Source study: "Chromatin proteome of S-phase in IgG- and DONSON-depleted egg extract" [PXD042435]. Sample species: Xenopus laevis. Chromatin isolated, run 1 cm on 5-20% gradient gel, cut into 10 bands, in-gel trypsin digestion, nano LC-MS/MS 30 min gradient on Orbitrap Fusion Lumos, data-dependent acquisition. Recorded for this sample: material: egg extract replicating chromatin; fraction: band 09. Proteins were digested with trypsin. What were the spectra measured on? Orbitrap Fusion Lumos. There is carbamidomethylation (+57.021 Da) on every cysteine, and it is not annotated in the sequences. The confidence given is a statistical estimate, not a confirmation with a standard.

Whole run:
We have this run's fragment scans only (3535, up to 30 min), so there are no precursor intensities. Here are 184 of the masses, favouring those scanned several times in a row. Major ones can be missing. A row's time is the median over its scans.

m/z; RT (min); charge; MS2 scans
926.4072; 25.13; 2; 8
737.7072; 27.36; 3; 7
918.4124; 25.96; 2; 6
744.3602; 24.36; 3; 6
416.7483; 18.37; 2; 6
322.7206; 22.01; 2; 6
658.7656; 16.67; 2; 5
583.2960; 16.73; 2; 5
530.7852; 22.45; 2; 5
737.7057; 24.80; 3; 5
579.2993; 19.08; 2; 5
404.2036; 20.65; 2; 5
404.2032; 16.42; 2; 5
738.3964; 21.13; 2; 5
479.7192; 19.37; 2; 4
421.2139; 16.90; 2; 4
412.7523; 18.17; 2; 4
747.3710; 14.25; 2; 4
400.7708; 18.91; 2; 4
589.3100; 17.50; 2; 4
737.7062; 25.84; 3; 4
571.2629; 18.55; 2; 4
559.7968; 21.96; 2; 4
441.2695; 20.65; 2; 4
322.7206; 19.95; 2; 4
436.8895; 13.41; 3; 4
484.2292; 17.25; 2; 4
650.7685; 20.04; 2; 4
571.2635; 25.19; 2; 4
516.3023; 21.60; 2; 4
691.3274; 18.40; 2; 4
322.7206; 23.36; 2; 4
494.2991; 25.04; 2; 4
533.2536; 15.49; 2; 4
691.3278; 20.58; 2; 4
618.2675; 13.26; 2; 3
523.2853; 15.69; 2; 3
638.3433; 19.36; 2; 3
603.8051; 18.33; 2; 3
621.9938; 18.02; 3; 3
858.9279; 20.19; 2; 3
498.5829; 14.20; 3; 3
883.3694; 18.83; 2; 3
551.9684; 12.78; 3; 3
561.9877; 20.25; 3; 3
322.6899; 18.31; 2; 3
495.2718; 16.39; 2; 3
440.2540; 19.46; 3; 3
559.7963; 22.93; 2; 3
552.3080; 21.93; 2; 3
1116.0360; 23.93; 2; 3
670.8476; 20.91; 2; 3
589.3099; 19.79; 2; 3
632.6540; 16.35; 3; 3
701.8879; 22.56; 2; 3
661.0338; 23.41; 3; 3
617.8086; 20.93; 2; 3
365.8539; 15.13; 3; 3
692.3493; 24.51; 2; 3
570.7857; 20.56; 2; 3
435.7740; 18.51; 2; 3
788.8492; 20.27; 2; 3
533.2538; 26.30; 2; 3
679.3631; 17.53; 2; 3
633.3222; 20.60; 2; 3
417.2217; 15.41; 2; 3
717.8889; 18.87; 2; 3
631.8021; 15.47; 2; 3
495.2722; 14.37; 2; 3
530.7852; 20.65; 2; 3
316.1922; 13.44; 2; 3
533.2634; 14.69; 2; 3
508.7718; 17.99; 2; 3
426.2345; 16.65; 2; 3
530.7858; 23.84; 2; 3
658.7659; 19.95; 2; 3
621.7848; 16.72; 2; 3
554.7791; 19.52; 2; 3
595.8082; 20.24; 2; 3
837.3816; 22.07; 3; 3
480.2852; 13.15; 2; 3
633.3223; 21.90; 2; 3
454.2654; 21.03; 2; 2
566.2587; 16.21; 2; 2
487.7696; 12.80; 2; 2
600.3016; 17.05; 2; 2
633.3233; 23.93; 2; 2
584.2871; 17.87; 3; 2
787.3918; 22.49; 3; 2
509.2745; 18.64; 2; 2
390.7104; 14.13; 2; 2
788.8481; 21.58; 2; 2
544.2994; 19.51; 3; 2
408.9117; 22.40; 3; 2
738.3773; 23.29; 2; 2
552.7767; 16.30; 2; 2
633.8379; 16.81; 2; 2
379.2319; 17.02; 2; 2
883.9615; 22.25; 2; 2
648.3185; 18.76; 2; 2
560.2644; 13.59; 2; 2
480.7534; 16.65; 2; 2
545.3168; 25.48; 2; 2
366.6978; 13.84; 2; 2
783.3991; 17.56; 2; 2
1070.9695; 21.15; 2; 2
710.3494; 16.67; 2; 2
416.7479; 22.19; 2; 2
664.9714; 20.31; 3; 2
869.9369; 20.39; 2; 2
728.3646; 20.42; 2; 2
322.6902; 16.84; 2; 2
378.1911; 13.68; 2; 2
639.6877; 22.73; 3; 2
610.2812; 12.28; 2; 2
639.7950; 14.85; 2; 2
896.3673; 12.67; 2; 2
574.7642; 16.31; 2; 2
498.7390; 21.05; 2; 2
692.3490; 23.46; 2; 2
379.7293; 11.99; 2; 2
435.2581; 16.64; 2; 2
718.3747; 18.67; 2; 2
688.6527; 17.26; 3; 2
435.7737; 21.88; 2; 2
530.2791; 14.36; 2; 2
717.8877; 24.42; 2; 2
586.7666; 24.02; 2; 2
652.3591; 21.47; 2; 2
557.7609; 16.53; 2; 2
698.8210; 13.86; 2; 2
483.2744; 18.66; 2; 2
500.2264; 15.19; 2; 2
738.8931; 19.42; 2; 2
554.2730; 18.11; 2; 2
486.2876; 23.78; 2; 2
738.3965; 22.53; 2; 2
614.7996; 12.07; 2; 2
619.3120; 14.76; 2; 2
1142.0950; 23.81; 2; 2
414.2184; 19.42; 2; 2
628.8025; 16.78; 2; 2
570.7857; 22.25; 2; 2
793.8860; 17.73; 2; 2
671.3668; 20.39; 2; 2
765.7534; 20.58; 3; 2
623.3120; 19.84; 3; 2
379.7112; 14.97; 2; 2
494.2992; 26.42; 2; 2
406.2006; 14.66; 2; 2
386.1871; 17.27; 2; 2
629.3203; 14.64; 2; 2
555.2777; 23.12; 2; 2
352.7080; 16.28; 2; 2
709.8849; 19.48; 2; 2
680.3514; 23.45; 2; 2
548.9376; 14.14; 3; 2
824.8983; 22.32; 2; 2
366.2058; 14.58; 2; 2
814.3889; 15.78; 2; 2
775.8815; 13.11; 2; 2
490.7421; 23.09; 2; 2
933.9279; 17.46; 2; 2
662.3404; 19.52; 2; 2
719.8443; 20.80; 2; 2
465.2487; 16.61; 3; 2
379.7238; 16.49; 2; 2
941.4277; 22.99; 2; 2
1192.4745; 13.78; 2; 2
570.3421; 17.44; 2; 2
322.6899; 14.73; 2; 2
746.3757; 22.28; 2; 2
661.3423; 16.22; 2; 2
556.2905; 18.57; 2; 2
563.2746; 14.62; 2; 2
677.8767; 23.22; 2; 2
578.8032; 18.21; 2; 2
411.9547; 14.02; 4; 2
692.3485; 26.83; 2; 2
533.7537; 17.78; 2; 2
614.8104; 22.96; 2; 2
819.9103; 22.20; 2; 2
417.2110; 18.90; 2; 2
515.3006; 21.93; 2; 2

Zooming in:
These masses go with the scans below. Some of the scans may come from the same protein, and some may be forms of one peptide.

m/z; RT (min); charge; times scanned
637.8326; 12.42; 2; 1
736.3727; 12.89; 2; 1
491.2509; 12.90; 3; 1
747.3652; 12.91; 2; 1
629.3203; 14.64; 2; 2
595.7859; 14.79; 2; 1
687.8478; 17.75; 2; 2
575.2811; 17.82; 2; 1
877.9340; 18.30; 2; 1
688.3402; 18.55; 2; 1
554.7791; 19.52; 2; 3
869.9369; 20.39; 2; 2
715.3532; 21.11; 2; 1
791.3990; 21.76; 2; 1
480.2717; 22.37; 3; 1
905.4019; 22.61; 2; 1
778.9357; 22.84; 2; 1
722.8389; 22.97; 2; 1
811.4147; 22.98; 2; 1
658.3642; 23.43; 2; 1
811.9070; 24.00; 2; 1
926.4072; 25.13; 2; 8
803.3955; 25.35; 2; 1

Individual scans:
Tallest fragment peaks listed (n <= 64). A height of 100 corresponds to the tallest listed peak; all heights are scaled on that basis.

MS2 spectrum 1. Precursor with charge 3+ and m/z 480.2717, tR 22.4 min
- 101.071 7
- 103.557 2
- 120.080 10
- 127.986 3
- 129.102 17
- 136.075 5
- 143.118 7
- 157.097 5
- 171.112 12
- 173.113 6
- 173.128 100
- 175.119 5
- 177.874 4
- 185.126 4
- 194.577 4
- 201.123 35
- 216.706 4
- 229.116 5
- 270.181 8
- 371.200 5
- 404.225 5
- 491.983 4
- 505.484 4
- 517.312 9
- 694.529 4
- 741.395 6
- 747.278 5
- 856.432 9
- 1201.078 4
Candidate peptides:
#1 TVLGVLDSHLQTR - confident
From: Elongation factor 1-gamma-A (eef1g-a, P26642)
Peak labels:
| m/z | ion |
|---|---|
| 101.071 | immonium Q |
| 129.102 | internal GV-CO |
| 143.118 | internal LG-CO |
| 157.097 | internal GV |
| 171.112 | internal LG |
| 173.128 | a2+ |
| 175.119 | y1+ |
| 201.123 | b2+ |
| 229.116 | internal LD |
| 270.181 | internal VLG |
| 371.200 | y6++ |
| 404.225 | y3+ |
| 517.312 | y4+ |
| 741.395 | y6+ |
| 856.432 | y7+ |

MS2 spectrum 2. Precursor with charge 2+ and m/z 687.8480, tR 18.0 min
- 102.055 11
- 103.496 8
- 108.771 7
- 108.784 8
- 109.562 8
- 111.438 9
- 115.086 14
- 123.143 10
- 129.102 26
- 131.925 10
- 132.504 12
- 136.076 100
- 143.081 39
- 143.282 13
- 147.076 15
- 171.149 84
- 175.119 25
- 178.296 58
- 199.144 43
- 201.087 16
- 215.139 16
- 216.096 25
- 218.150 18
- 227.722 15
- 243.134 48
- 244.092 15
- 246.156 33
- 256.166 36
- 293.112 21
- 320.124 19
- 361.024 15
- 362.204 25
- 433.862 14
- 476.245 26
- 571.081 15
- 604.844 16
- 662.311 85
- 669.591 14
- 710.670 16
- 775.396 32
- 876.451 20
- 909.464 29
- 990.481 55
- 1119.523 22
Candidate peptides:
#1 AALENTLGETEAR - confident
From: Keratin, type I cytoskeletal 19 (krt19.L, Q6IRP5) (or a close relative)
Peak labels:
| m/z | ion |
|---|---|
| 102.055 | immonium E |
| 115.086 | a2+ |
| 143.081 | b2+ |
| 175.119 | y1+ |
| 246.156 | y2+ |
| 256.166 | b3+ |
| 476.245 | y4+ |
| 662.311 | y6+ |
| 775.396 | y7+ |
| 876.451 | y8+ |
| 990.481 | y9+ |
| 1119.523 | y10+ |

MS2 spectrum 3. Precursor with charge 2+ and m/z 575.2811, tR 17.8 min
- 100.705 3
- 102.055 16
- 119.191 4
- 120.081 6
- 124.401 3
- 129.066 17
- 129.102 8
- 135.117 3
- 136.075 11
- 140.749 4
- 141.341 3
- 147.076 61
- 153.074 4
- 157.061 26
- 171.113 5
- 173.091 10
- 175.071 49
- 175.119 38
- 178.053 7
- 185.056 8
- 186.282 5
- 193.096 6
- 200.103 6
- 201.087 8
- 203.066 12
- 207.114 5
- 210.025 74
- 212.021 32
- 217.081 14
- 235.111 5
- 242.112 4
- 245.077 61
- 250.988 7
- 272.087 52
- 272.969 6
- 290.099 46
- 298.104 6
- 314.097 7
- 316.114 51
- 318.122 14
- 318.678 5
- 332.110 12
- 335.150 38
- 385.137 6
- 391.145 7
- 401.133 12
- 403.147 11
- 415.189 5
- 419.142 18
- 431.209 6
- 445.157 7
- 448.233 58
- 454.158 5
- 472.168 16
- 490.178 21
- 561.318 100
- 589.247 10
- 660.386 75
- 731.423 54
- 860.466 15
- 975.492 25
Candidate peptides:
#1 SSDEAVILCR - confident
From: 26S proteasome non-ATPase regulatory subunit 13 (psmd13.S, Q66IX2)
Peak labels:
| m/z | ion |
|---|---|
| 102.055 | immonium E |
| 147.076 | a2+ |
| 157.061 | b2-H2O+ |
| 171.113 | internal AV |
| 173.091 | internal EA-CO |
| 175.071 | b2+ |
| 175.119 | y1+ |
| 185.056 | internal SD-H2O |
| 201.087 | internal EA |
| 203.066 | internal SD |
| 217.081 | internal DE-CO |
| 245.077 | internal DE |
| 272.087 | b3-H2O+ |
| 290.099 | b3+ |
| 298.104 | internal DEA-H2O |
| 314.097 | internal SDE-H2O |
| 316.114 | internal DEA |
| 318.122 | y2-NH3+ |
| 332.110 | internal SDE |
| 335.150 | y2+ |
| 391.145 | a4+ |
| 401.133 | b4-H2O+ |
| 403.147 | internal SDEA |
| 419.142 | b4+ |
| 431.209 | y3-NH3+ |
| 448.233 | y3+ |
| 472.168 | b5-H2O+ |
| 490.178 | b5+ |
| 561.318 | y4+ |
| 589.247 | b6+ |
| 660.386 | y5+ |
| 731.423 | y6+ |
| 860.466 | y7+ |
| 975.492 | y8+ |

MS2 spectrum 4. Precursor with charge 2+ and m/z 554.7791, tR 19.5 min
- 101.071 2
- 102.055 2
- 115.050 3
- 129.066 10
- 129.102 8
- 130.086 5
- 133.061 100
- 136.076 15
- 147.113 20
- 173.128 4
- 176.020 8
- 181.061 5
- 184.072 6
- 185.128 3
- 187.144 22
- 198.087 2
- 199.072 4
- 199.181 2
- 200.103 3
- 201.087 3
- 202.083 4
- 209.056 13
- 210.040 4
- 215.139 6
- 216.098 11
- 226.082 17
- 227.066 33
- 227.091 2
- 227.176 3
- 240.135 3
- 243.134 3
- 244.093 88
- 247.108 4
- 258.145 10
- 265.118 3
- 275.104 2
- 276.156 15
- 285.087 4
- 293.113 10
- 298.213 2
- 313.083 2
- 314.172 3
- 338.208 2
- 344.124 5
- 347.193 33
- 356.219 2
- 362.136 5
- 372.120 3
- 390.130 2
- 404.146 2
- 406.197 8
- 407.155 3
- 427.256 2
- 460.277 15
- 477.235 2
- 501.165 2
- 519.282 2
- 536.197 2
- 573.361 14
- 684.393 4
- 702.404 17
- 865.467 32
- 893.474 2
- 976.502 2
Candidate peptides:
#1 DQYELLAEK - confident
From: Keratin, type I cytoskeletal 19 (krt19.L, Q6IRP5) (or a close relative)
Peak labels:
| m/z | ion |
|---|---|
| 101.071 | immonium Q |
| 102.055 | immonium E |
| 129.102 | y1-H2O+ |
| 130.086 | y1-NH3+ |
| 136.076 | immonium Y |
| 147.113 | y1+ |
| 185.128 | internal LA |
| 199.181 | internal LL-CO |
| 201.087 | internal AE |
| 215.139 | internal EL-CO |
| 216.098 | a2+ |
| 226.082 | b2-H2O+ |
| 227.066 | b2-NH3+ |
| 227.176 | internal LL |
| 243.134 | internal EL |
| 244.093 | b2+ |
| 258.145 | y2-H2O+ |
| 265.118 | internal YE-CO |
| 275.104 | internal YE-H2O |
| 276.156 | y2+ |
| 293.113 | internal YE |
| 298.213 | internal LLA |
| 314.172 | internal LAE |
| 338.208 | internal ELL-H2O |
| 347.193 | y3+ |
| 356.219 | internal ELL |
| 390.130 | b3-NH3+ |
| 406.197 | internal YEL |
| 407.155 | b3+ |
| 427.256 | internal ELLA |
| 460.277 | y4+ |
| 519.282 | internal YELL |
| 536.197 | b4+ |
| 573.361 | y5+ |
| 684.393 | y6-H2O+ |
| 702.404 | y6+ |
| 865.467 | y7+ |
| 976.502 | y8-NH3+ |

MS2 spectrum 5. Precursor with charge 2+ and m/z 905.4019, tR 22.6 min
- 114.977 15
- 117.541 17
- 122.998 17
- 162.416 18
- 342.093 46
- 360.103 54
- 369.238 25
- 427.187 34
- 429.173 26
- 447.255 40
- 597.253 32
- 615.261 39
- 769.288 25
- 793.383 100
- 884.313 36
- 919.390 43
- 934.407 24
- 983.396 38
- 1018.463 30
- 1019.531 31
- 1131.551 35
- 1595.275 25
Candidate peptides:
#1 EDDIAALVVDNGSGM[+15.9949]CK - fairly confident
From: Actin, cytoplasmic 1 (actb, O93400)
Peak labels:
| m/z | ion |
|---|---|
| 342.093 | b3-H2O+ |
| 360.103 | b3+ |
| 597.253 | b6-H2O+ |
| 615.261 | b6+ |
| 769.288 | y7+ |
| 884.313 | y8+ |
| 919.390 | y9-CH4SO+ |
| 983.396 | y9+ |
| 1018.463 | y10-CH4SO+ |
| 1131.551 | y11-CH4SO+ |

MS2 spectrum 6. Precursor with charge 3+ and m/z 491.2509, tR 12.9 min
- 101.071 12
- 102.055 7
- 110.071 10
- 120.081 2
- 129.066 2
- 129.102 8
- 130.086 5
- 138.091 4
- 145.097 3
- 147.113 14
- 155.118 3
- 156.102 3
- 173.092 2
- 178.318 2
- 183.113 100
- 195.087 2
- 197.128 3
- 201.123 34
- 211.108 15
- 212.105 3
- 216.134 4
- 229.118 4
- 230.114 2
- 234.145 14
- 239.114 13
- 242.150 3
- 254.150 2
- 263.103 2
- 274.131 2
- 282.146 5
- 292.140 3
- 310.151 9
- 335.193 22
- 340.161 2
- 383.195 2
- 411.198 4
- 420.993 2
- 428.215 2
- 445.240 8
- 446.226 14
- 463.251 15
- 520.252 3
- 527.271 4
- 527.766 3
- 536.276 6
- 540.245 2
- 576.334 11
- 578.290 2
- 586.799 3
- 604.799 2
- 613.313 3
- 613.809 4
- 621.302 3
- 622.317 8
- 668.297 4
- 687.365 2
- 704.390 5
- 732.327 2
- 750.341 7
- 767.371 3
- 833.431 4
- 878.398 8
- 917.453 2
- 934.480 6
Candidate peptides:
#1 EVATHTEQIQTSK - confident
From: Keratin, type I cytoskeletal 19 (krt19.L, Q6IRP5) (or a close relative)
Peak labels:
| m/z | ion |
|---|---|
| 101.071 | immonium Q |
| 102.055 | a1+ |
| 110.071 | immonium H |
| 129.102 | y1-H2O+ |
| 130.086 | y1-NH3+ |
| 145.097 | internal AT-CO |
| 147.113 | y1+ |
| 173.092 | internal AT |
| 201.123 | a2+ |
| 211.108 | b2-H2O+ |
| 212.105 | internal QT-H2O |
| 216.134 | y2-H2O+ |
| 229.118 | b2+ |
| 230.114 | internal QT |
| 234.145 | y2+ |
| 239.114 | internal TH |
| 242.150 | internal QI |
| 282.146 | b3-H2O+ |
| 292.140 | internal ATH-H2O |
| 310.151 | internal ATH |
| 335.193 | y3+ |
| 340.161 | internal THT |
| 383.195 | b4-H2O+ |
| 411.198 | internal ATHT |
| 445.240 | y4-H2O+ |
| 446.226 | y4-NH3+ |
| 463.251 | y4+ |
| 520.252 | b5-H2O+ |
| 527.271 | y9-H2O++ |
| 527.766 | y9-NH3++ |
| 536.276 | y9++ |
| 576.334 | y5+ |
| 578.290 | y10-NH3++ |
| 586.799 | y10++ |
| 613.313 | y11-H2O++ |
| 613.809 | y11-NH3++ |
| 621.302 | b6-H2O+ |
| 622.317 | y11++ |
| 687.365 | y6-NH3+ |
| 704.390 | y6+ |
| 750.341 | b7-H2O+ |
| 833.431 | y7+ |
| 878.398 | b8-H2O+ |
| 917.453 | y8-NH3+ |
| 934.480 | y8+ |

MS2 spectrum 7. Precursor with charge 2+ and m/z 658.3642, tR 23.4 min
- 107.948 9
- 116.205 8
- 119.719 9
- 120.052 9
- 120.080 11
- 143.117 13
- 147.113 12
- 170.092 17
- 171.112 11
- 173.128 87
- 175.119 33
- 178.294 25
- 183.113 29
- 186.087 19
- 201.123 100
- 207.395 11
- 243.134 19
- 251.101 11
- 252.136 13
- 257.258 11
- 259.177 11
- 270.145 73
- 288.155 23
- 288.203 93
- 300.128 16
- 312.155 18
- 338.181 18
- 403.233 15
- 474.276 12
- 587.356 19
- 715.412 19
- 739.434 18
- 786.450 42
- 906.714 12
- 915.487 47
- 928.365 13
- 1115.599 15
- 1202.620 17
Candidate peptides:
#1 ISSLEAQLADLR - confident
From: Keratin, type I cytoskeletal 19 (krt19.L, Q6IRP5) (or a close relative)
Peak labels:
| m/z | ion |
|---|---|
| 173.128 | a2+ |
| 175.119 | y1+ |
| 183.113 | b2-H2O+ |
| 201.123 | b2+ |
| 243.134 | internal LE |
| 270.145 | b3-H2O+ |
| 288.155 | b3+ |
| 288.203 | y2+ |
| 403.233 | y3+ |
| 474.276 | y4+ |
| 587.356 | y5+ |
| 715.412 | y6+ |
| 786.450 | y7+ |
| 915.487 | y8+ |
| 1115.599 | y10+ |
| 1202.620 | y11+ |

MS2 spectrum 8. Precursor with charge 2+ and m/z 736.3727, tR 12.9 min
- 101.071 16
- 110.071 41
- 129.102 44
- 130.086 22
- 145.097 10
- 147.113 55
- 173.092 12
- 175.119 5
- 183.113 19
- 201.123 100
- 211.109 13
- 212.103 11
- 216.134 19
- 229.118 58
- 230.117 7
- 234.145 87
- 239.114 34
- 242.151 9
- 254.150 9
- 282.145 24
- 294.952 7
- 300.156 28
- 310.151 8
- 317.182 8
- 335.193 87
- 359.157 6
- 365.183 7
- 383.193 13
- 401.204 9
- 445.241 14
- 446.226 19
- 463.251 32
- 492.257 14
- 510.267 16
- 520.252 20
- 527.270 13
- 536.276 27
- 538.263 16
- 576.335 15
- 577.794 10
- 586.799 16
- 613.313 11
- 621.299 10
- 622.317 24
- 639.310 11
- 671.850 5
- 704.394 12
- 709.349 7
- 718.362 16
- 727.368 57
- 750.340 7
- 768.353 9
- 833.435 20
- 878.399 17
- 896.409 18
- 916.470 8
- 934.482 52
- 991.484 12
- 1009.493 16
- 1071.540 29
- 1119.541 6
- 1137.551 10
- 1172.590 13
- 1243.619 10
The same neutral mass as scan 6, at another charge and at about the same time. The peaks in common include scan 6's y4+, y5+, y6+, y7+, y8+, y9++, y10++ and y11++.
Candidate peptides:
#1 EVATHTEQIQTSK - confident
From: Keratin, type I cytoskeletal 19 (krt19.L, Q6IRP5) (or a close relative)
Peak labels:
| m/z | ion |
|---|---|
| 101.071 | immonium Q |
| 110.071 | immonium H |
| 129.102 | y1-H2O+ |
| 130.086 | y1-NH3+ |
| 145.097 | internal AT-CO |
| 147.113 | y1+ |
| 173.092 | internal AT |
| 201.123 | a2+ |
| 211.109 | b2-H2O+ |
| 216.134 | y2-H2O+ |
| 229.118 | b2+ |
| 234.145 | y2+ |
| 239.114 | internal TH |
| 242.151 | internal QI |
| 282.145 | b3-H2O+ |
| 300.156 | b3+ |
| 310.151 | internal ATH |
| 317.182 | y3-H2O+ |
| 335.193 | y3+ |
| 359.157 | internal TEQ |
| 383.193 | b4-H2O+ |
| 401.204 | b4+ |
| 445.241 | y4-H2O+ |
| 446.226 | y4-NH3+ |
| 463.251 | y4+ |
| 510.267 | a5+ |
| 520.252 | b5-H2O+ |
| 527.270 | y9-H2O++ |
| 536.276 | y9++ |
| 538.263 | b5+ |
| 576.335 | y5+ |
| 577.794 | y10-H2O++ |
| 586.799 | y10++ |
| 613.313 | y11-H2O++ |
| 621.299 | b6-H2O+ |
| 622.317 | y11++ |
| 639.310 | b6+ |
| 671.850 | y12++ |
| 704.394 | y6+ |
| 727.368 | precursor-H2O++ |
| 750.340 | b7-H2O+ |
| 768.353 | b7+ |
| 833.435 | y7+ |
| 878.399 | b8-H2O+ |
| 896.409 | b8+ |
| 916.470 | y8-H2O+ |
| 934.482 | y8+ |
| 991.484 | b9-H2O+ |
| 1009.493 | b9+ |
| 1071.540 | y9+ |
| 1119.541 | b10-H2O+ |
| 1137.551 | b10+ |
| 1172.590 | y10+ |
| 1243.619 | y11+ |

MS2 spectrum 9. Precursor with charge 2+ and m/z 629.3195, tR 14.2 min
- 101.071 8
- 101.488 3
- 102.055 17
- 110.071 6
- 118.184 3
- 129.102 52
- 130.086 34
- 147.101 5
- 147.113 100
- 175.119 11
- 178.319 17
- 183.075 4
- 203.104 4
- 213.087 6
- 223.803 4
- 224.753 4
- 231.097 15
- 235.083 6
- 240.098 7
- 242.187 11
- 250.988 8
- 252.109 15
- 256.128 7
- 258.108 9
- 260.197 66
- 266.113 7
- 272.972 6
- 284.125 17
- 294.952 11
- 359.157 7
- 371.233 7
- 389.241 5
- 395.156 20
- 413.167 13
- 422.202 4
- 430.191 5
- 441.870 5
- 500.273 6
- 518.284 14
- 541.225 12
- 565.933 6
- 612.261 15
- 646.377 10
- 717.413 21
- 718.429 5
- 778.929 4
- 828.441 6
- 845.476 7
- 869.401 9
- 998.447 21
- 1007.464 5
Candidate peptides:
#1 [-17.0265]-QATEQAKEEIK - confident
From: a variant or close relative of Elongation factor 1-gamma-A (eef1g-a, P26642)
Peak labels:
| m/z | ion |
|---|---|
| 101.071 | immonium Q |
| 102.055 | immonium E |
| 129.102 | y1-H2O+ |
| 130.086 | y1-NH3+ |
| 147.113 | y1+ |
| 183.075 | b2+ |
| 203.104 | internal TE-CO |
| 213.087 | internal TE-H2O |
| 231.097 | internal TE |
| 240.098 | internal EQ-H2O |
| 242.187 | y2-H2O+ |
| 256.128 | a3+ |
| 258.108 | internal EQ |
| 260.197 | y2+ |
| 266.113 | b3-H2O+ |
| 284.125 | b3+ |
| 359.157 | internal TEQ |
| 371.233 | y3-H2O+ |
| 389.241 | y3+ |
| 395.156 | b4-H2O+ |
| 413.167 | b4+ |
| 430.191 | internal ATEQ |
| 500.273 | y4-H2O+ |
| 518.284 | y4+ |
| 541.225 | b5+ |
| 612.261 | b6+ |
| 646.377 | y5+ |
| 717.413 | y6+ |
| 828.441 | y7-NH3+ |
| 845.476 | y7+ |
| 869.401 | b8+ |
| 998.447 | b9+ |

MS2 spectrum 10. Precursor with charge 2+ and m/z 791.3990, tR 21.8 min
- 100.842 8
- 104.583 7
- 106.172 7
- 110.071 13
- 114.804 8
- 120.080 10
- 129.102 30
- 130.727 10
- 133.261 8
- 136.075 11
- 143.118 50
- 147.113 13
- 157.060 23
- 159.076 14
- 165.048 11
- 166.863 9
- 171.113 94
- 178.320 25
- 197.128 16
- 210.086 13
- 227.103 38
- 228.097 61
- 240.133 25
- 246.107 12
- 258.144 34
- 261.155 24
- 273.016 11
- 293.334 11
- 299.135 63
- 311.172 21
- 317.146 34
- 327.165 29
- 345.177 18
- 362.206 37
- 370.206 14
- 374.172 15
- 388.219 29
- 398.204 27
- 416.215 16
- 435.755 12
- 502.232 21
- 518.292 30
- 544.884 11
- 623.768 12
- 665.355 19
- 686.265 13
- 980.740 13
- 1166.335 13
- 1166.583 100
Candidate peptides:
#1 VASSAPEFQFGVTNK - confident
From: Elongation factor 1-gamma-A (eef1g-a, P26642)
Peak labels:
| m/z | ion |
|---|---|
| 120.080 | immonium F |
| 129.102 | y1-H2O+ |
| 143.118 | a2+ |
| 147.113 | y1+ |
| 159.076 | internal AS |
| 171.113 | b2+ |
| 227.103 | internal PE |
| 228.097 | internal ASS-H2O |
| 240.133 | b3-H2O+ |
| 246.107 | internal ASS |
| 258.144 | b3+ |
| 261.155 | y2+ |
| 317.146 | internal ASSA |
| 327.165 | b4-H2O+ |
| 345.177 | b4+ |
| 362.206 | y3+ |
| 374.172 | internal PEF |
| 388.219 | a5+ |
| 398.204 | b5-H2O+ |
| 416.215 | b5+ |
| 502.232 | internal PEFQ |
| 518.292 | y5+ |
| 665.355 | y6+ |
| 1166.583 | y10+ |

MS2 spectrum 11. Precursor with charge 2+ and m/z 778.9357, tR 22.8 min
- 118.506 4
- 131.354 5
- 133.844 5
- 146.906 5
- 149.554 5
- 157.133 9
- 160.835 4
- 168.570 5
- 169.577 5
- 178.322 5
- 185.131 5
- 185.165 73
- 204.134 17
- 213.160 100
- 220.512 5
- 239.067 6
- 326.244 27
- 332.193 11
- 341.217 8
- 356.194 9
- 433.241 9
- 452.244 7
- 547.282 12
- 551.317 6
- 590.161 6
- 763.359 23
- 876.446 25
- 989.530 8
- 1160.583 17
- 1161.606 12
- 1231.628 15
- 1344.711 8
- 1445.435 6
Candidate peptides:
#1 VILAGNLLSENTQGK - confident
From: DNA polymerase delta subunit 2 (pold2, O93610)
Peak labels:
| m/z | ion |
|---|---|
| 185.165 | a2+ |
| 204.134 | y2+ |
| 213.160 | b2+ |
| 326.244 | b3+ |
| 332.193 | y3+ |
| 341.217 | internal NLL |
| 356.194 | internal LAGN |
| 433.241 | y4+ |
| 547.282 | y5+ |
| 551.317 | b6-NH3+ |
| 763.359 | y7+ |
| 876.446 | y8+ |
| 989.530 | y9+ |
| 1160.583 | y11+ |
| 1231.628 | y12+ |
| 1344.711 | y13+ |

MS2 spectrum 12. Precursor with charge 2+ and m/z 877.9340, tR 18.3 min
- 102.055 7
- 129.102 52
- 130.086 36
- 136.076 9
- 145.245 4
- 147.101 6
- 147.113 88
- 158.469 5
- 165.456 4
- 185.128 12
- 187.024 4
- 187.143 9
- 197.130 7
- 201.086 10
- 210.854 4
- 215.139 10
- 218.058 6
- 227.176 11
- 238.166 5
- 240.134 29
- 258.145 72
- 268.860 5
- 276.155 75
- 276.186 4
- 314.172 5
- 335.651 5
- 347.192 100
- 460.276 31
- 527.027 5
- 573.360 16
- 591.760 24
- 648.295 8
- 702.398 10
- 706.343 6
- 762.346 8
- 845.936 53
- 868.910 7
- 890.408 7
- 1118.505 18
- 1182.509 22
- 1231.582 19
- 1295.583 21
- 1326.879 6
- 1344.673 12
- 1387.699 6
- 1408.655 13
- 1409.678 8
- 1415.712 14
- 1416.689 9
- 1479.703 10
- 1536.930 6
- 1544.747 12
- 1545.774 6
Relative to scan 4, the neutral mass is about 646.31 Da heavier. The peaks in common include that scan's y1+, y2+, y3+, y4+, y5+ and y6+. Shifted by that mass: that scan's b2+ to 890.408 (b7+ here), b4+ to 1182.509 (b9+ here).
Candidate peptides:
#1 LTEM[+15.9949]RDQYELLAEK - confident
From: Keratin, type I cytoskeletal 19 (krt19.L, Q6IRP5) (or a close relative)
Peak labels:
| m/z | ion |
|---|---|
| 102.055 | immonium E |
| 129.102 | y1-H2O+ |
| 130.086 | y1-NH3+ |
| 136.076 | immonium Y |
| 147.113 | y1+ |
| 185.128 | internal LA |
| 187.143 | a2+ |
| 197.130 | b2-H2O+ |
| 201.086 | internal AE |
| 215.139 | b2+ |
| 227.176 | internal LL |
| 258.145 | y2-H2O+ |
| 276.155 | y2+ |
| 314.172 | internal LAE |
| 347.192 | y3+ |
| 460.276 | y4+ |
| 573.360 | y5+ |
| 591.760 | b9++ |
| 648.295 | b10++ |
| 702.398 | y6+ |
| 706.343 | y11++ |
| 762.346 | b6+ |
| 845.936 | precursor-CH4SO++ |
| 890.408 | b7+ |
| 1118.505 | b9-CH4SO+ |
| 1182.509 | b9+ |
| 1295.583 | b10+ |
| 1344.673 | b11-CH4SO+ |
| 1408.655 | b11+ |
| 1415.712 | b12-CH4SO+ |
| 1479.703 | b12+ |
| 1544.747 | b13-CH4SO+ |

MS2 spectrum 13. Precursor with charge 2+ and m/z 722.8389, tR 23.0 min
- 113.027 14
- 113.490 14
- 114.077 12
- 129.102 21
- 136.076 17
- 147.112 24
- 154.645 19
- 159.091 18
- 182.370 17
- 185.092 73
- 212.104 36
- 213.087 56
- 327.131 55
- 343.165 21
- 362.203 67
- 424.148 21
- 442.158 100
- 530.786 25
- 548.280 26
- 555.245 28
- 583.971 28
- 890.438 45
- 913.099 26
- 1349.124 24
Candidate peptides:
#1 DPNDLLNDWSQK - confident
From: 26S proteasome non-ATPase regulatory subunit 12 (Psmd12, Q7ZTL2)
Peak labels:
| m/z | ion |
|---|---|
| 129.102 | y1-H2O+ |
| 147.112 | y1+ |
| 159.091 | immonium W |
| 185.092 | a2+ |
| 212.104 | internal PN |
| 213.087 | b2+ |
| 327.131 | b3+ |
| 362.203 | y3+ |
| 424.148 | b4-H2O+ |
| 442.158 | b4+ |
| 548.280 | y4+ |
| 555.245 | b5+ |
| 890.438 | y7+ |

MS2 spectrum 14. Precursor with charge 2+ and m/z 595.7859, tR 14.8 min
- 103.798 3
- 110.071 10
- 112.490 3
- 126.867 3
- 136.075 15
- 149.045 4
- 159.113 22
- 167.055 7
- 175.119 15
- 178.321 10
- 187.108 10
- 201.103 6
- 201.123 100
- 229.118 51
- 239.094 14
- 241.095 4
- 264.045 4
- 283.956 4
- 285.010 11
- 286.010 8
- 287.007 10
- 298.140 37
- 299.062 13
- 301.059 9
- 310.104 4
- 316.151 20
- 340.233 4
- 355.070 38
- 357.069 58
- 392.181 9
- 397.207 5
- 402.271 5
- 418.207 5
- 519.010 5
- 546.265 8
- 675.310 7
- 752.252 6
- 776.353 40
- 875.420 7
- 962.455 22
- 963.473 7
Candidate peptides:
#1 DLSVTEQQDR - confident
From: 26S proteasome non-ATPase regulatory subunit 13 (psmd13.S, Q66IX2)
Peak labels:
| m/z | ion |
|---|---|
| 159.113 | internal SV-CO |
| 175.119 | y1+ |
| 187.108 | internal SV |
| 201.123 | a2+ |
| 229.118 | b2+ |
| 298.140 | b3-H2O+ |
| 316.151 | b3+ |
| 397.207 | b4-H2O+ |
| 418.207 | y3+ |
| 546.265 | y4+ |
| 675.310 | y5+ |
| 776.353 | y6+ |
| 875.420 | y7+ |
| 962.455 | y8+ |

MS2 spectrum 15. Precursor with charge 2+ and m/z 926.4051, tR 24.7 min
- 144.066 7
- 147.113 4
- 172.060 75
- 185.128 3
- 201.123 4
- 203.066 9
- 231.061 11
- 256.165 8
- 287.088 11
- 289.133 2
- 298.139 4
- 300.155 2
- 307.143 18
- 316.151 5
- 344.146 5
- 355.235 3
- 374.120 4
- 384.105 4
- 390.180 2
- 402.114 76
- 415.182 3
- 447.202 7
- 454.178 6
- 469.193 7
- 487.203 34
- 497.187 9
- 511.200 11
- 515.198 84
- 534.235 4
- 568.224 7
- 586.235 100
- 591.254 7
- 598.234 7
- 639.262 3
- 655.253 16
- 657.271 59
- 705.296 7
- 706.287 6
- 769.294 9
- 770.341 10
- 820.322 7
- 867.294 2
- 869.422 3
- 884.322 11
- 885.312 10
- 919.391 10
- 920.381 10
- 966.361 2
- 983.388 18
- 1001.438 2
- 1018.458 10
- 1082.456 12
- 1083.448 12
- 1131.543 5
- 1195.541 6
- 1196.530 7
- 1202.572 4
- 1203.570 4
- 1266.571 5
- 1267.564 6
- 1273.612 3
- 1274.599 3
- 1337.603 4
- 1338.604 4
Compared with scan 5, this peptide measures about 42.01 Da heavier. Recurring here: that scan's y7+, y8+ and y9+. Shifted by that mass: that scan's b3+ to 402.114, b6+ to 657.271.
Candidate peptides:
#1 [+42.0106]-EDDIAALVVDNGSGM[+15.9949]CK - confident
From: Actin, cytoplasmic 1 (actb, O93400)
Peak labels:
| m/z | ion |
|---|---|
| 144.066 | a1+ |
| 147.113 | y1+ |
| 172.060 | b1+ |
| 185.128 | internal IA |
| 203.066 | internal DD-CO |
| 231.061 | internal DD |
| 256.165 | internal IAA |
| 287.088 | b2+ |
| 289.133 | y2-H2O+ |
| 300.155 | internal DIA |
| 307.143 | y2+ |
| 344.146 | internal DDI |
| 355.235 | internal AALV |
| 374.120 | a3+ |
| 384.105 | b3-H2O+ |
| 390.180 | y3-CH4SO+ |
| 402.114 | b3+ |
| 415.182 | internal DDIA |
| 447.202 | y4-CH4SO+ |
| 454.178 | y3+ |
| 487.203 | a4+ |
| 497.187 | b4-H2O+ |
| 511.200 | y4+ |
| 515.198 | b4+ |
| 534.235 | y5-CH4SO+ |
| 568.224 | b5-H2O+ |
| 586.235 | b5+ |
| 591.254 | y6-CH4SO+ |
| 598.234 | y5+ |
| 639.262 | b6-H2O+ |
| 655.253 | y6+ |
| 657.271 | b6+ |
| 705.296 | y7-CH4SO+ |
| 769.294 | y7+ |
| 820.322 | y8-CH4SO+ |
| 867.294 | y8-NH3+ |
| 869.422 | b8+ |
| 884.322 | y8+ |
| 919.391 | y9-CH4SO+ |
| 966.361 | y9-NH3+ |
| 983.388 | y9+ |
| 1018.458 | y10-CH4SO+ |
| 1082.456 | y10+ |
| 1131.543 | y11-CH4SO+ |
| 1195.541 | y11+ |
| 1266.571 | y12+ |
| 1267.564 | y12+ 13C |
| 1273.612 | y13-CH4SO+ |

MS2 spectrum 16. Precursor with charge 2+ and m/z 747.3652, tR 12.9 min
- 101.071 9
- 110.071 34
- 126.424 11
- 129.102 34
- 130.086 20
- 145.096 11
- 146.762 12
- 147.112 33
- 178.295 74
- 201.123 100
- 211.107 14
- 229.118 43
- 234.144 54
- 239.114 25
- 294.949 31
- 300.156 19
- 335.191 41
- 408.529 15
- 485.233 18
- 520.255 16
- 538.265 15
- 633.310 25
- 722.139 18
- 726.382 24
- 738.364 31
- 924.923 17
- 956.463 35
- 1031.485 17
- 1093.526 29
Compared with scan 6, the neutral mass is about 21.98 Da heavier. The peaks in common include that scan's b2+, y1+, y2+ and y3+. Moved by the same mass, divided by the ion's charge: scan 6's y8+ to 956.463, y11++ to 633.310.
Candidate peptides:
#1 EVATHTEQIQTSK + a sodium ion in place of a proton (+21.982 Da) (site open) - fairly confident
From: Keratin, type I cytoskeletal 19 (krt19.L, Q6IRP5) (or a close relative)
Peak labels:
| m/z | ion |
|---|---|
| 101.071 | immonium Q |
| 110.071 | immonium H |
| 129.102 | y1-H2O+ |
| 130.086 | y1-NH3+ |
| 147.112 | y1+ |
| 201.123 | a2+ |
| 211.107 | b2-H2O+ |
| 229.118 | b2+ |
| 234.144 | y2+ |
| 239.114 | internal TH |
| 300.156 | b3+ |
| 335.191 | y3+ |
| 520.255 | b5-H2O+ |
| 538.265 | b5+ |
| 633.310 | y11++ |
| 738.364 | precursor-H2O++ |
| 956.463 | y8+ |
| 1031.485 | b9+ |
| 1093.526 | y9+ |

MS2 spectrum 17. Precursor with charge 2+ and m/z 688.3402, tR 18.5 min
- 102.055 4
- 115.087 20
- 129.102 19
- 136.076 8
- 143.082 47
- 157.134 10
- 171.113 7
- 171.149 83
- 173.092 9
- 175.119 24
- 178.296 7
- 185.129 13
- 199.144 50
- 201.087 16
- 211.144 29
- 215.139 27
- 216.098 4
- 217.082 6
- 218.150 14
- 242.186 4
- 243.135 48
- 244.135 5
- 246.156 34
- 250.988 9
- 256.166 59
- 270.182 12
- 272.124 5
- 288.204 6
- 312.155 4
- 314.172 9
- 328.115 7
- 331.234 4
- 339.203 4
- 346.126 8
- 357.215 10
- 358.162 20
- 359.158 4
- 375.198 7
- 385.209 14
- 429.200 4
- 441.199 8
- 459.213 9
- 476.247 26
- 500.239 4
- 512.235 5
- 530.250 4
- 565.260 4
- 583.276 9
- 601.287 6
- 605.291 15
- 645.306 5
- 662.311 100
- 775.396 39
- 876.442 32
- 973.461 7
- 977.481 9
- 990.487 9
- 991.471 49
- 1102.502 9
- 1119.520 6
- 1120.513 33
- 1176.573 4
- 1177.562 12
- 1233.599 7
Against scan 2, the neutral mass is about 0.98 Da heavier. Shared peaks include scan 2's b2+, b3+, y1+, y2+, y4+, y6+, y7+ and y8+. Moved by the same mass: scan 2's y9+ to 991.471, y10+ to 1120.513.
Candidate peptides:
#1 AALEN[+0.9840]TLGETEAR - confident
From: Keratin, type I cytoskeletal 19 (krt19.L, Q6IRP5) (or a close relative)
Peak labels:
| m/z | ion |
|---|---|
| 102.055 | immonium E |
| 115.087 | a2+ |
| 143.082 | b2+ |
| 157.134 | internal AL-CO |
| 171.113 | internal LG |
| 173.092 | internal EA-CO |
| 175.119 | y1+ |
| 185.129 | internal AL |
| 201.087 | internal EA |
| 215.139 | internal TL |
| 217.082 | internal N[+0.9840]T |
| 243.135 | internal LE |
| 246.156 | y2+ |
| 256.166 | b3+ |
| 314.172 | internal ALE |
| 328.115 | internal EN[+0.9840]T-H2O |
| 346.126 | internal EN[+0.9840]T |
| 357.215 | a4+ |
| 358.162 | internal LEN[+0.9840] |
| 375.198 | y3+ |
| 385.209 | b4+ |
| 429.200 | internal ALEN[+0.9840] |
| 476.247 | y4+ |
| 500.239 | b5+ |
| 583.276 | b6-H2O+ |
| 601.287 | b6+ |
| 605.291 | y5+ |
| 662.311 | y6+ |
| 775.396 | y7+ |
| 876.442 | y8+ |
| 973.461 | y9-H2O+ |
| 991.471 | y9+ |
| 1102.502 | y10-H2O+ |
| 1120.513 | y10+ |
| 1233.599 | y11+ |

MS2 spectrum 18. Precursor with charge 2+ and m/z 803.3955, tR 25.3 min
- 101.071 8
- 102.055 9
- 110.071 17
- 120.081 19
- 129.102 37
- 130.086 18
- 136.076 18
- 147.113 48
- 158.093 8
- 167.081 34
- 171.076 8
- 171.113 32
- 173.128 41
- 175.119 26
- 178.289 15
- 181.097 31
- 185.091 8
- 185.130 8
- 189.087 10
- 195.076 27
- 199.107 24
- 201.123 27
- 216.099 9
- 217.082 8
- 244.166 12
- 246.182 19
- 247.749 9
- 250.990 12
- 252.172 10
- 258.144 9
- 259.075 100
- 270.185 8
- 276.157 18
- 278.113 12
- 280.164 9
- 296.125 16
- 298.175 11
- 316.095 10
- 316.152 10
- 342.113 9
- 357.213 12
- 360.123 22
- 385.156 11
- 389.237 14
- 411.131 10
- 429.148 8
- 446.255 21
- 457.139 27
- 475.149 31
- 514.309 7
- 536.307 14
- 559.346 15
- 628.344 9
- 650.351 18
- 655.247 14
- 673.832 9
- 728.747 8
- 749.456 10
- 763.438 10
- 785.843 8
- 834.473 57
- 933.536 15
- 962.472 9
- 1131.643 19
Candidate peptides:
#1 [-17.0265]-QM[+15.9949]TDPTVALNFLEK - confident
From: 26S proteasome non-ATPase regulatory subunit 13 (psmd13.S, Q66IX2)
Peak labels:
| m/z | ion |
|---|---|
| 101.071 | immonium Q |
| 102.055 | immonium E |
| 120.081 | immonium F |
| 129.102 | y1-H2O+ |
| 130.086 | y1-NH3+ |
| 147.113 | y1+ |
| 171.113 | internal VA |
| 173.128 | internal TV-CO |
| 181.097 | internal PT-H2O |
| 185.130 | internal AL |
| 189.087 | internal TD-CO |
| 195.076 | b2-CH4SO+ |
| 199.107 | internal PT |
| 201.123 | internal TV |
| 217.082 | internal TD |
| 258.144 | y2-H2O+ |
| 259.075 | b2+ |
| 276.157 | y2+ |
| 280.164 | internal PTV-H2O |
| 296.125 | b3-CH4SO+ |
| 298.175 | internal PTV |
| 342.113 | b3-H2O+ |
| 360.123 | b3+ |
| 389.237 | y3+ |
| 457.139 | b4-H2O+ |
| 475.149 | b4+ |
| 536.307 | y4+ |
| 650.351 | y5+ |
| 763.438 | y6+ |
| 834.473 | y7+ |
| 933.536 | y8+ |
| 1131.643 | y10+ |

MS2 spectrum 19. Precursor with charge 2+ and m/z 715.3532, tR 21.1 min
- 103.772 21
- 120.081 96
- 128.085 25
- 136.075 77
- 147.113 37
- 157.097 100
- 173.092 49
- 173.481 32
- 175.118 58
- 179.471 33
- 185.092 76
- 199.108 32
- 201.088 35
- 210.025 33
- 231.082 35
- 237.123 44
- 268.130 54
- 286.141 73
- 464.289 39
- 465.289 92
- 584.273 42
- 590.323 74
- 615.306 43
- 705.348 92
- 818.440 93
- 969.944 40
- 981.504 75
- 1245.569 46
Candidate peptides:
#1 SPTYYIDTNSLR - confident
From: Actin-like protein 6A (actl6a.S, Q7ZYI5)
Peak labels:
| m/z | ion |
|---|---|
| 136.075 | immonium Y |
| 157.097 | a2+ |
| 175.118 | y1+ |
| 185.092 | b2+ |
| 199.108 | internal PT |
| 268.130 | b3-H2O+ |
| 286.141 | b3+ |
| 590.323 | y5+ |
| 705.348 | y6+ |
| 818.440 | y7+ |
| 981.504 | y8+ |

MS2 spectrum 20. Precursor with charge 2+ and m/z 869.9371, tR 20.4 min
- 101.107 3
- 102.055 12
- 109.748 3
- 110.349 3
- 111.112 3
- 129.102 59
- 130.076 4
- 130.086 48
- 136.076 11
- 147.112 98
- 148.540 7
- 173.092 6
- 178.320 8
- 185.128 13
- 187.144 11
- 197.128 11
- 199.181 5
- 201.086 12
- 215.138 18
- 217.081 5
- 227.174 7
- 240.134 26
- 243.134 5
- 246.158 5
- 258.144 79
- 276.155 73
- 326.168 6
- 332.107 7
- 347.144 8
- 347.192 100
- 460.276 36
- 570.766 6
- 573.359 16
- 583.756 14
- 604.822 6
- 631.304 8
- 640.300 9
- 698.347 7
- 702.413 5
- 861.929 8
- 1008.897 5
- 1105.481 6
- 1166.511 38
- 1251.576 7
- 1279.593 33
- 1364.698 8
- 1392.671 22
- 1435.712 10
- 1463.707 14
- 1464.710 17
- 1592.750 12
Relative to scan 12, this peptide measures about 15.99 Da lighter. Recurring here: scan 12's b2+, y1+, y2+, y3+, y4+ and y5+. Shifted by that mass, divided by the ion's charge: scan 12's b9+ to 1166.511, b9++ to 583.756, b10+ to 1279.593, b10++ to 640.300, b11+ to 1392.671.
Candidate peptides:
#1 LTEMRDQYELLAEK - confident
From: Keratin, type I cytoskeletal 19 (krt19.L, Q6IRP5) (or a close relative)
Peak labels:
| m/z | ion |
|---|---|
| 101.107 | immonium K |
| 102.055 | immonium E |
| 129.102 | y1-H2O+ |
| 130.086 | y1-NH3+ |
| 136.076 | immonium Y |
| 147.112 | y1+ |
| 173.092 | internal AE-CO |
| 185.128 | internal LA |
| 187.144 | a2+ |
| 197.128 | b2-H2O+ |
| 199.181 | internal LL-CO |
| 201.086 | internal AE |
| 215.138 | b2+ |
| 227.174 | internal LL |
| 243.134 | internal EL |
| 258.144 | y2-H2O+ |
| 276.155 | y2+ |
| 326.168 | b3-H2O+ |
| 347.192 | y3+ |
| 460.276 | y4+ |
| 573.359 | y5+ |
| 583.756 | b9++ |
| 631.304 | b10-H2O++ |
| 640.300 | b10++ |
| 698.347 | y11++ |
| 1166.511 | b9+ |
| 1279.593 | b10+ |
| 1392.671 | b11+ |
| 1435.712 | a12+ |
| 1463.707 | b12+ |
| 1464.710 | b12+ 13C |
| 1592.750 | b13+ |

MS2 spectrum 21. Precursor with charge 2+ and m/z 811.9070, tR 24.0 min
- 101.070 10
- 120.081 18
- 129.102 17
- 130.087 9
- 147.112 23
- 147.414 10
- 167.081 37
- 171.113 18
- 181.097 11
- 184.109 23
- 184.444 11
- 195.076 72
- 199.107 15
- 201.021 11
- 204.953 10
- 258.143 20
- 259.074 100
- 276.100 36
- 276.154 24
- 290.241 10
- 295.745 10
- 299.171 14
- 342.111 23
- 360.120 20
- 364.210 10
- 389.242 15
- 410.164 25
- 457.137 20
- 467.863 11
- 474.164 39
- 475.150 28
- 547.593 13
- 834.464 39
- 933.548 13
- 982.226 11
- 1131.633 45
Relative to scan 18, the neutral mass is about 17.02 Da heavier. Recurring here: that scan's y1+, y2+, y3+, y7+, y8+ and y10+. Moved by the same mass: scan 18's b2+ to 276.100.
Candidate peptides:
#1 QM[+15.9949]TDPTVALNFLEK - confident
From: 26S proteasome non-ATPase regulatory subunit 13 (psmd13.S, Q66IX2)
Peak labels:
| m/z | ion |
|---|---|
| 101.070 | a1+ |
| 120.081 | immonium F |
| 129.102 | y1-H2O+ |
| 130.087 | y1-NH3+ |
| 147.112 | y1+ |
| 171.113 | internal VA |
| 181.097 | internal PT-H2O |
| 199.107 | internal PT |
| 258.143 | y2-H2O+ |
| 259.074 | b2-NH3+ |
| 276.100 | b2+ |
| 276.154 | y2+ |
| 299.171 | internal ALN |
| 360.120 | b3-NH3+ |
| 389.242 | y3+ |
| 474.164 | b4-H2O+ |
| 475.150 | b4-NH3+ |
| 834.464 | y7+ |
| 933.548 | y8+ |
| 1131.633 | y10+ |

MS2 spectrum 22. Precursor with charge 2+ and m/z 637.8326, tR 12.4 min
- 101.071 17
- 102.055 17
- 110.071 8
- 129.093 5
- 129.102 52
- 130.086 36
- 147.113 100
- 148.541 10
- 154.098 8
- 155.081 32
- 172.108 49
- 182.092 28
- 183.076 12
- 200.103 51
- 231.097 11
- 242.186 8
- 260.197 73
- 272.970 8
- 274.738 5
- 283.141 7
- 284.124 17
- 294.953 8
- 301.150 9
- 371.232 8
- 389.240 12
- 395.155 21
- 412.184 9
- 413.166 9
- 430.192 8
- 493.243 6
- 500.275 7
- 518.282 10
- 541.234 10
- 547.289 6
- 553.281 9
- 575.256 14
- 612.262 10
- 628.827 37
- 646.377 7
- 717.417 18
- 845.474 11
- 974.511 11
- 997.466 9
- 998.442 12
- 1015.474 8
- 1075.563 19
Relative to scan 9, the neutral mass is about 17.03 Da heavier. Shared peaks include that scan's y1+, y2+, y3+, y4+, y5+, y6+ and y7+. Moved by the same mass: that scan's b2+ to 200.103, b3+ to 301.150, b4+ to 430.192, b9+ to 1015.474.
Candidate peptides:
#1 QATEQAKEEIK - confident
From: a variant or close relative of Elongation factor 1-gamma-A (eef1g-a, P26642)
Peak labels:
| m/z | ion |
|---|---|
| 101.071 | a1+ |
| 102.055 | immonium E |
| 129.102 | y1-H2O+ |
| 130.086 | y1-NH3+ |
| 147.113 | y1+ |
| 172.108 | a2+ |
| 182.092 | b2-H2O+ |
| 183.076 | b2-NH3+ |
| 200.103 | b2+ |
| 231.097 | internal TE |
| 242.186 | y2-H2O+ |
| 260.197 | y2+ |
| 283.141 | b3-H2O+ |
| 284.124 | b3-NH3+ |
| 301.150 | b3+ |
| 371.232 | y3-H2O+ |
| 389.240 | y3+ |
| 412.184 | b4-H2O+ |
| 413.166 | b4-NH3+ |
| 430.192 | b4+ |
| 500.275 | y4-H2O+ |
| 518.282 | y4+ |
| 612.262 | b6-NH3+ |
| 628.827 | precursor-H2O++ |
| 646.377 | y5+ |
| 717.417 | y6+ |
| 845.474 | y7+ |
| 974.511 | y8+ |
| 997.466 | b9-H2O+ |
| 998.442 | b9-NH3+ |
| 1015.474 | b9+ |
| 1075.563 | y9+ |

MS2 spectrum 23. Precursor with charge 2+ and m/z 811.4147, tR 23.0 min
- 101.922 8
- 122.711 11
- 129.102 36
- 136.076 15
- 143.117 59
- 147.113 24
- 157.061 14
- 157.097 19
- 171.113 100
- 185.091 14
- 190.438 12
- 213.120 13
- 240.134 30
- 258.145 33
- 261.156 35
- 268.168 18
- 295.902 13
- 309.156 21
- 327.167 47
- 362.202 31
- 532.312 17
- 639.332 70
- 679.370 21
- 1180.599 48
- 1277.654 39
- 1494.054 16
Candidate peptides:
#1 VASSPPEFQFGLTNK - confident
From: a variant or close relative of Elongation factor 1-gamma-A (eef1g-a, P26642)
Peak labels:
| m/z | ion |
|---|---|
| 129.102 | y1-H2O+ |
| 143.117 | a2+ |
| 147.113 | y1+ |
| 157.097 | internal SP-CO |
| 171.113 | b2+ |
| 185.091 | internal SP |
| 240.134 | b3-H2O+ |
| 258.145 | b3+ |
| 261.156 | y2+ |
| 327.167 | b4-H2O+ |
| 362.202 | y3+ |
| 532.312 | y5+ |
| 639.332 | y11++ |
| 679.370 | y6+ |
| 1180.599 | y10+ |
| 1277.654 | y11+ |

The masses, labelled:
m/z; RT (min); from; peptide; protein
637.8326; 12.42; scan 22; QATEQAKEEIK; a variant or close relative of eef1g-a
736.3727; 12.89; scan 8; EVATHTEQIQTSK; krt19.L (or a close relative)
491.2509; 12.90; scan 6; EVATHTEQIQTSK; krt19.L (or a close relative)
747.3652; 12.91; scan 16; EVATHTEQIQTSK, carrying a sodium ion in place of a proton (+21.982 Da) at an undetermined site; krt19.L (or a close relative)
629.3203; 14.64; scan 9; [-17.0265]-QATEQAKEEIK; a variant or close relative of eef1g-a
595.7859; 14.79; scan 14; DLSVTEQQDR; psmd13.S
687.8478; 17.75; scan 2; AALENTLGETEAR; krt19.L (or a close relative)
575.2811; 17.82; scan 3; SSDEAVILCR; psmd13.S
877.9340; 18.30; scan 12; LTEM[+15.9949]RDQYELLAEK; krt19.L (or a close relative)
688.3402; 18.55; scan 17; AALEN[+0.9840]TLGETEAR; krt19.L (or a close relative)
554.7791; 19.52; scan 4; DQYELLAEK; krt19.L (or a close relative)
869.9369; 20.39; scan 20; LTEMRDQYELLAEK; krt19.L (or a close relative)
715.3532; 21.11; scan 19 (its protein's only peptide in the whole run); SPTYYIDTNSLR; actl6a.S (rests on one peptide)
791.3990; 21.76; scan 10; VASSAPEFQFGVTNK; eef1g-a
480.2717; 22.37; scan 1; TVLGVLDSHLQTR; eef1g-a
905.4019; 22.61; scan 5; EDDIAALVVDNGSGM[+15.9949]CK; actb
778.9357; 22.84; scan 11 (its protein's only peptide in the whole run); VILAGNLLSENTQGK; pold2 (rests on one peptide)
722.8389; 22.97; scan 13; DPNDLLNDWSQK; Psmd12
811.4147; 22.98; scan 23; VASSPPEFQFGLTNK; a variant or close relative of eef1g-a
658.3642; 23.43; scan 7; ISSLEAQLADLR; krt19.L (or a close relative)
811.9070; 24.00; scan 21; QM[+15.9949]TDPTVALNFLEK; psmd13.S
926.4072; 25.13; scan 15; [+42.0106]-EDDIAALVVDNGSGM[+15.9949]CK; actb
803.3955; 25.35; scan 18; [-17.0265]-QM[+15.9949]TDPTVALNFLEK; psmd13.S

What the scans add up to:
- Scans 1, 9, 10, 22 and 23: 4 peptides of Elongation factor 1-gamma-A (eef1g-a, P26642) or of its close relatives.
- Scans 2, 4, 6, 7, 8, 12, 16, 17 and 20: 5 peptides of Keratin, type I cytoskeletal 19 (krt19.L, Q6IRP5). These scans cover residues 273-286, 305-317, 342-354 and 366-377 of its 412 residues.
- Scans 3, 14, 18 and 21: 3 peptides of 26S proteasome non-ATPase regulatory subunit 13 (psmd13.S, Q66IX2). These scans cover residues 88-101, 108-117 and 189-198 of its 378 residues.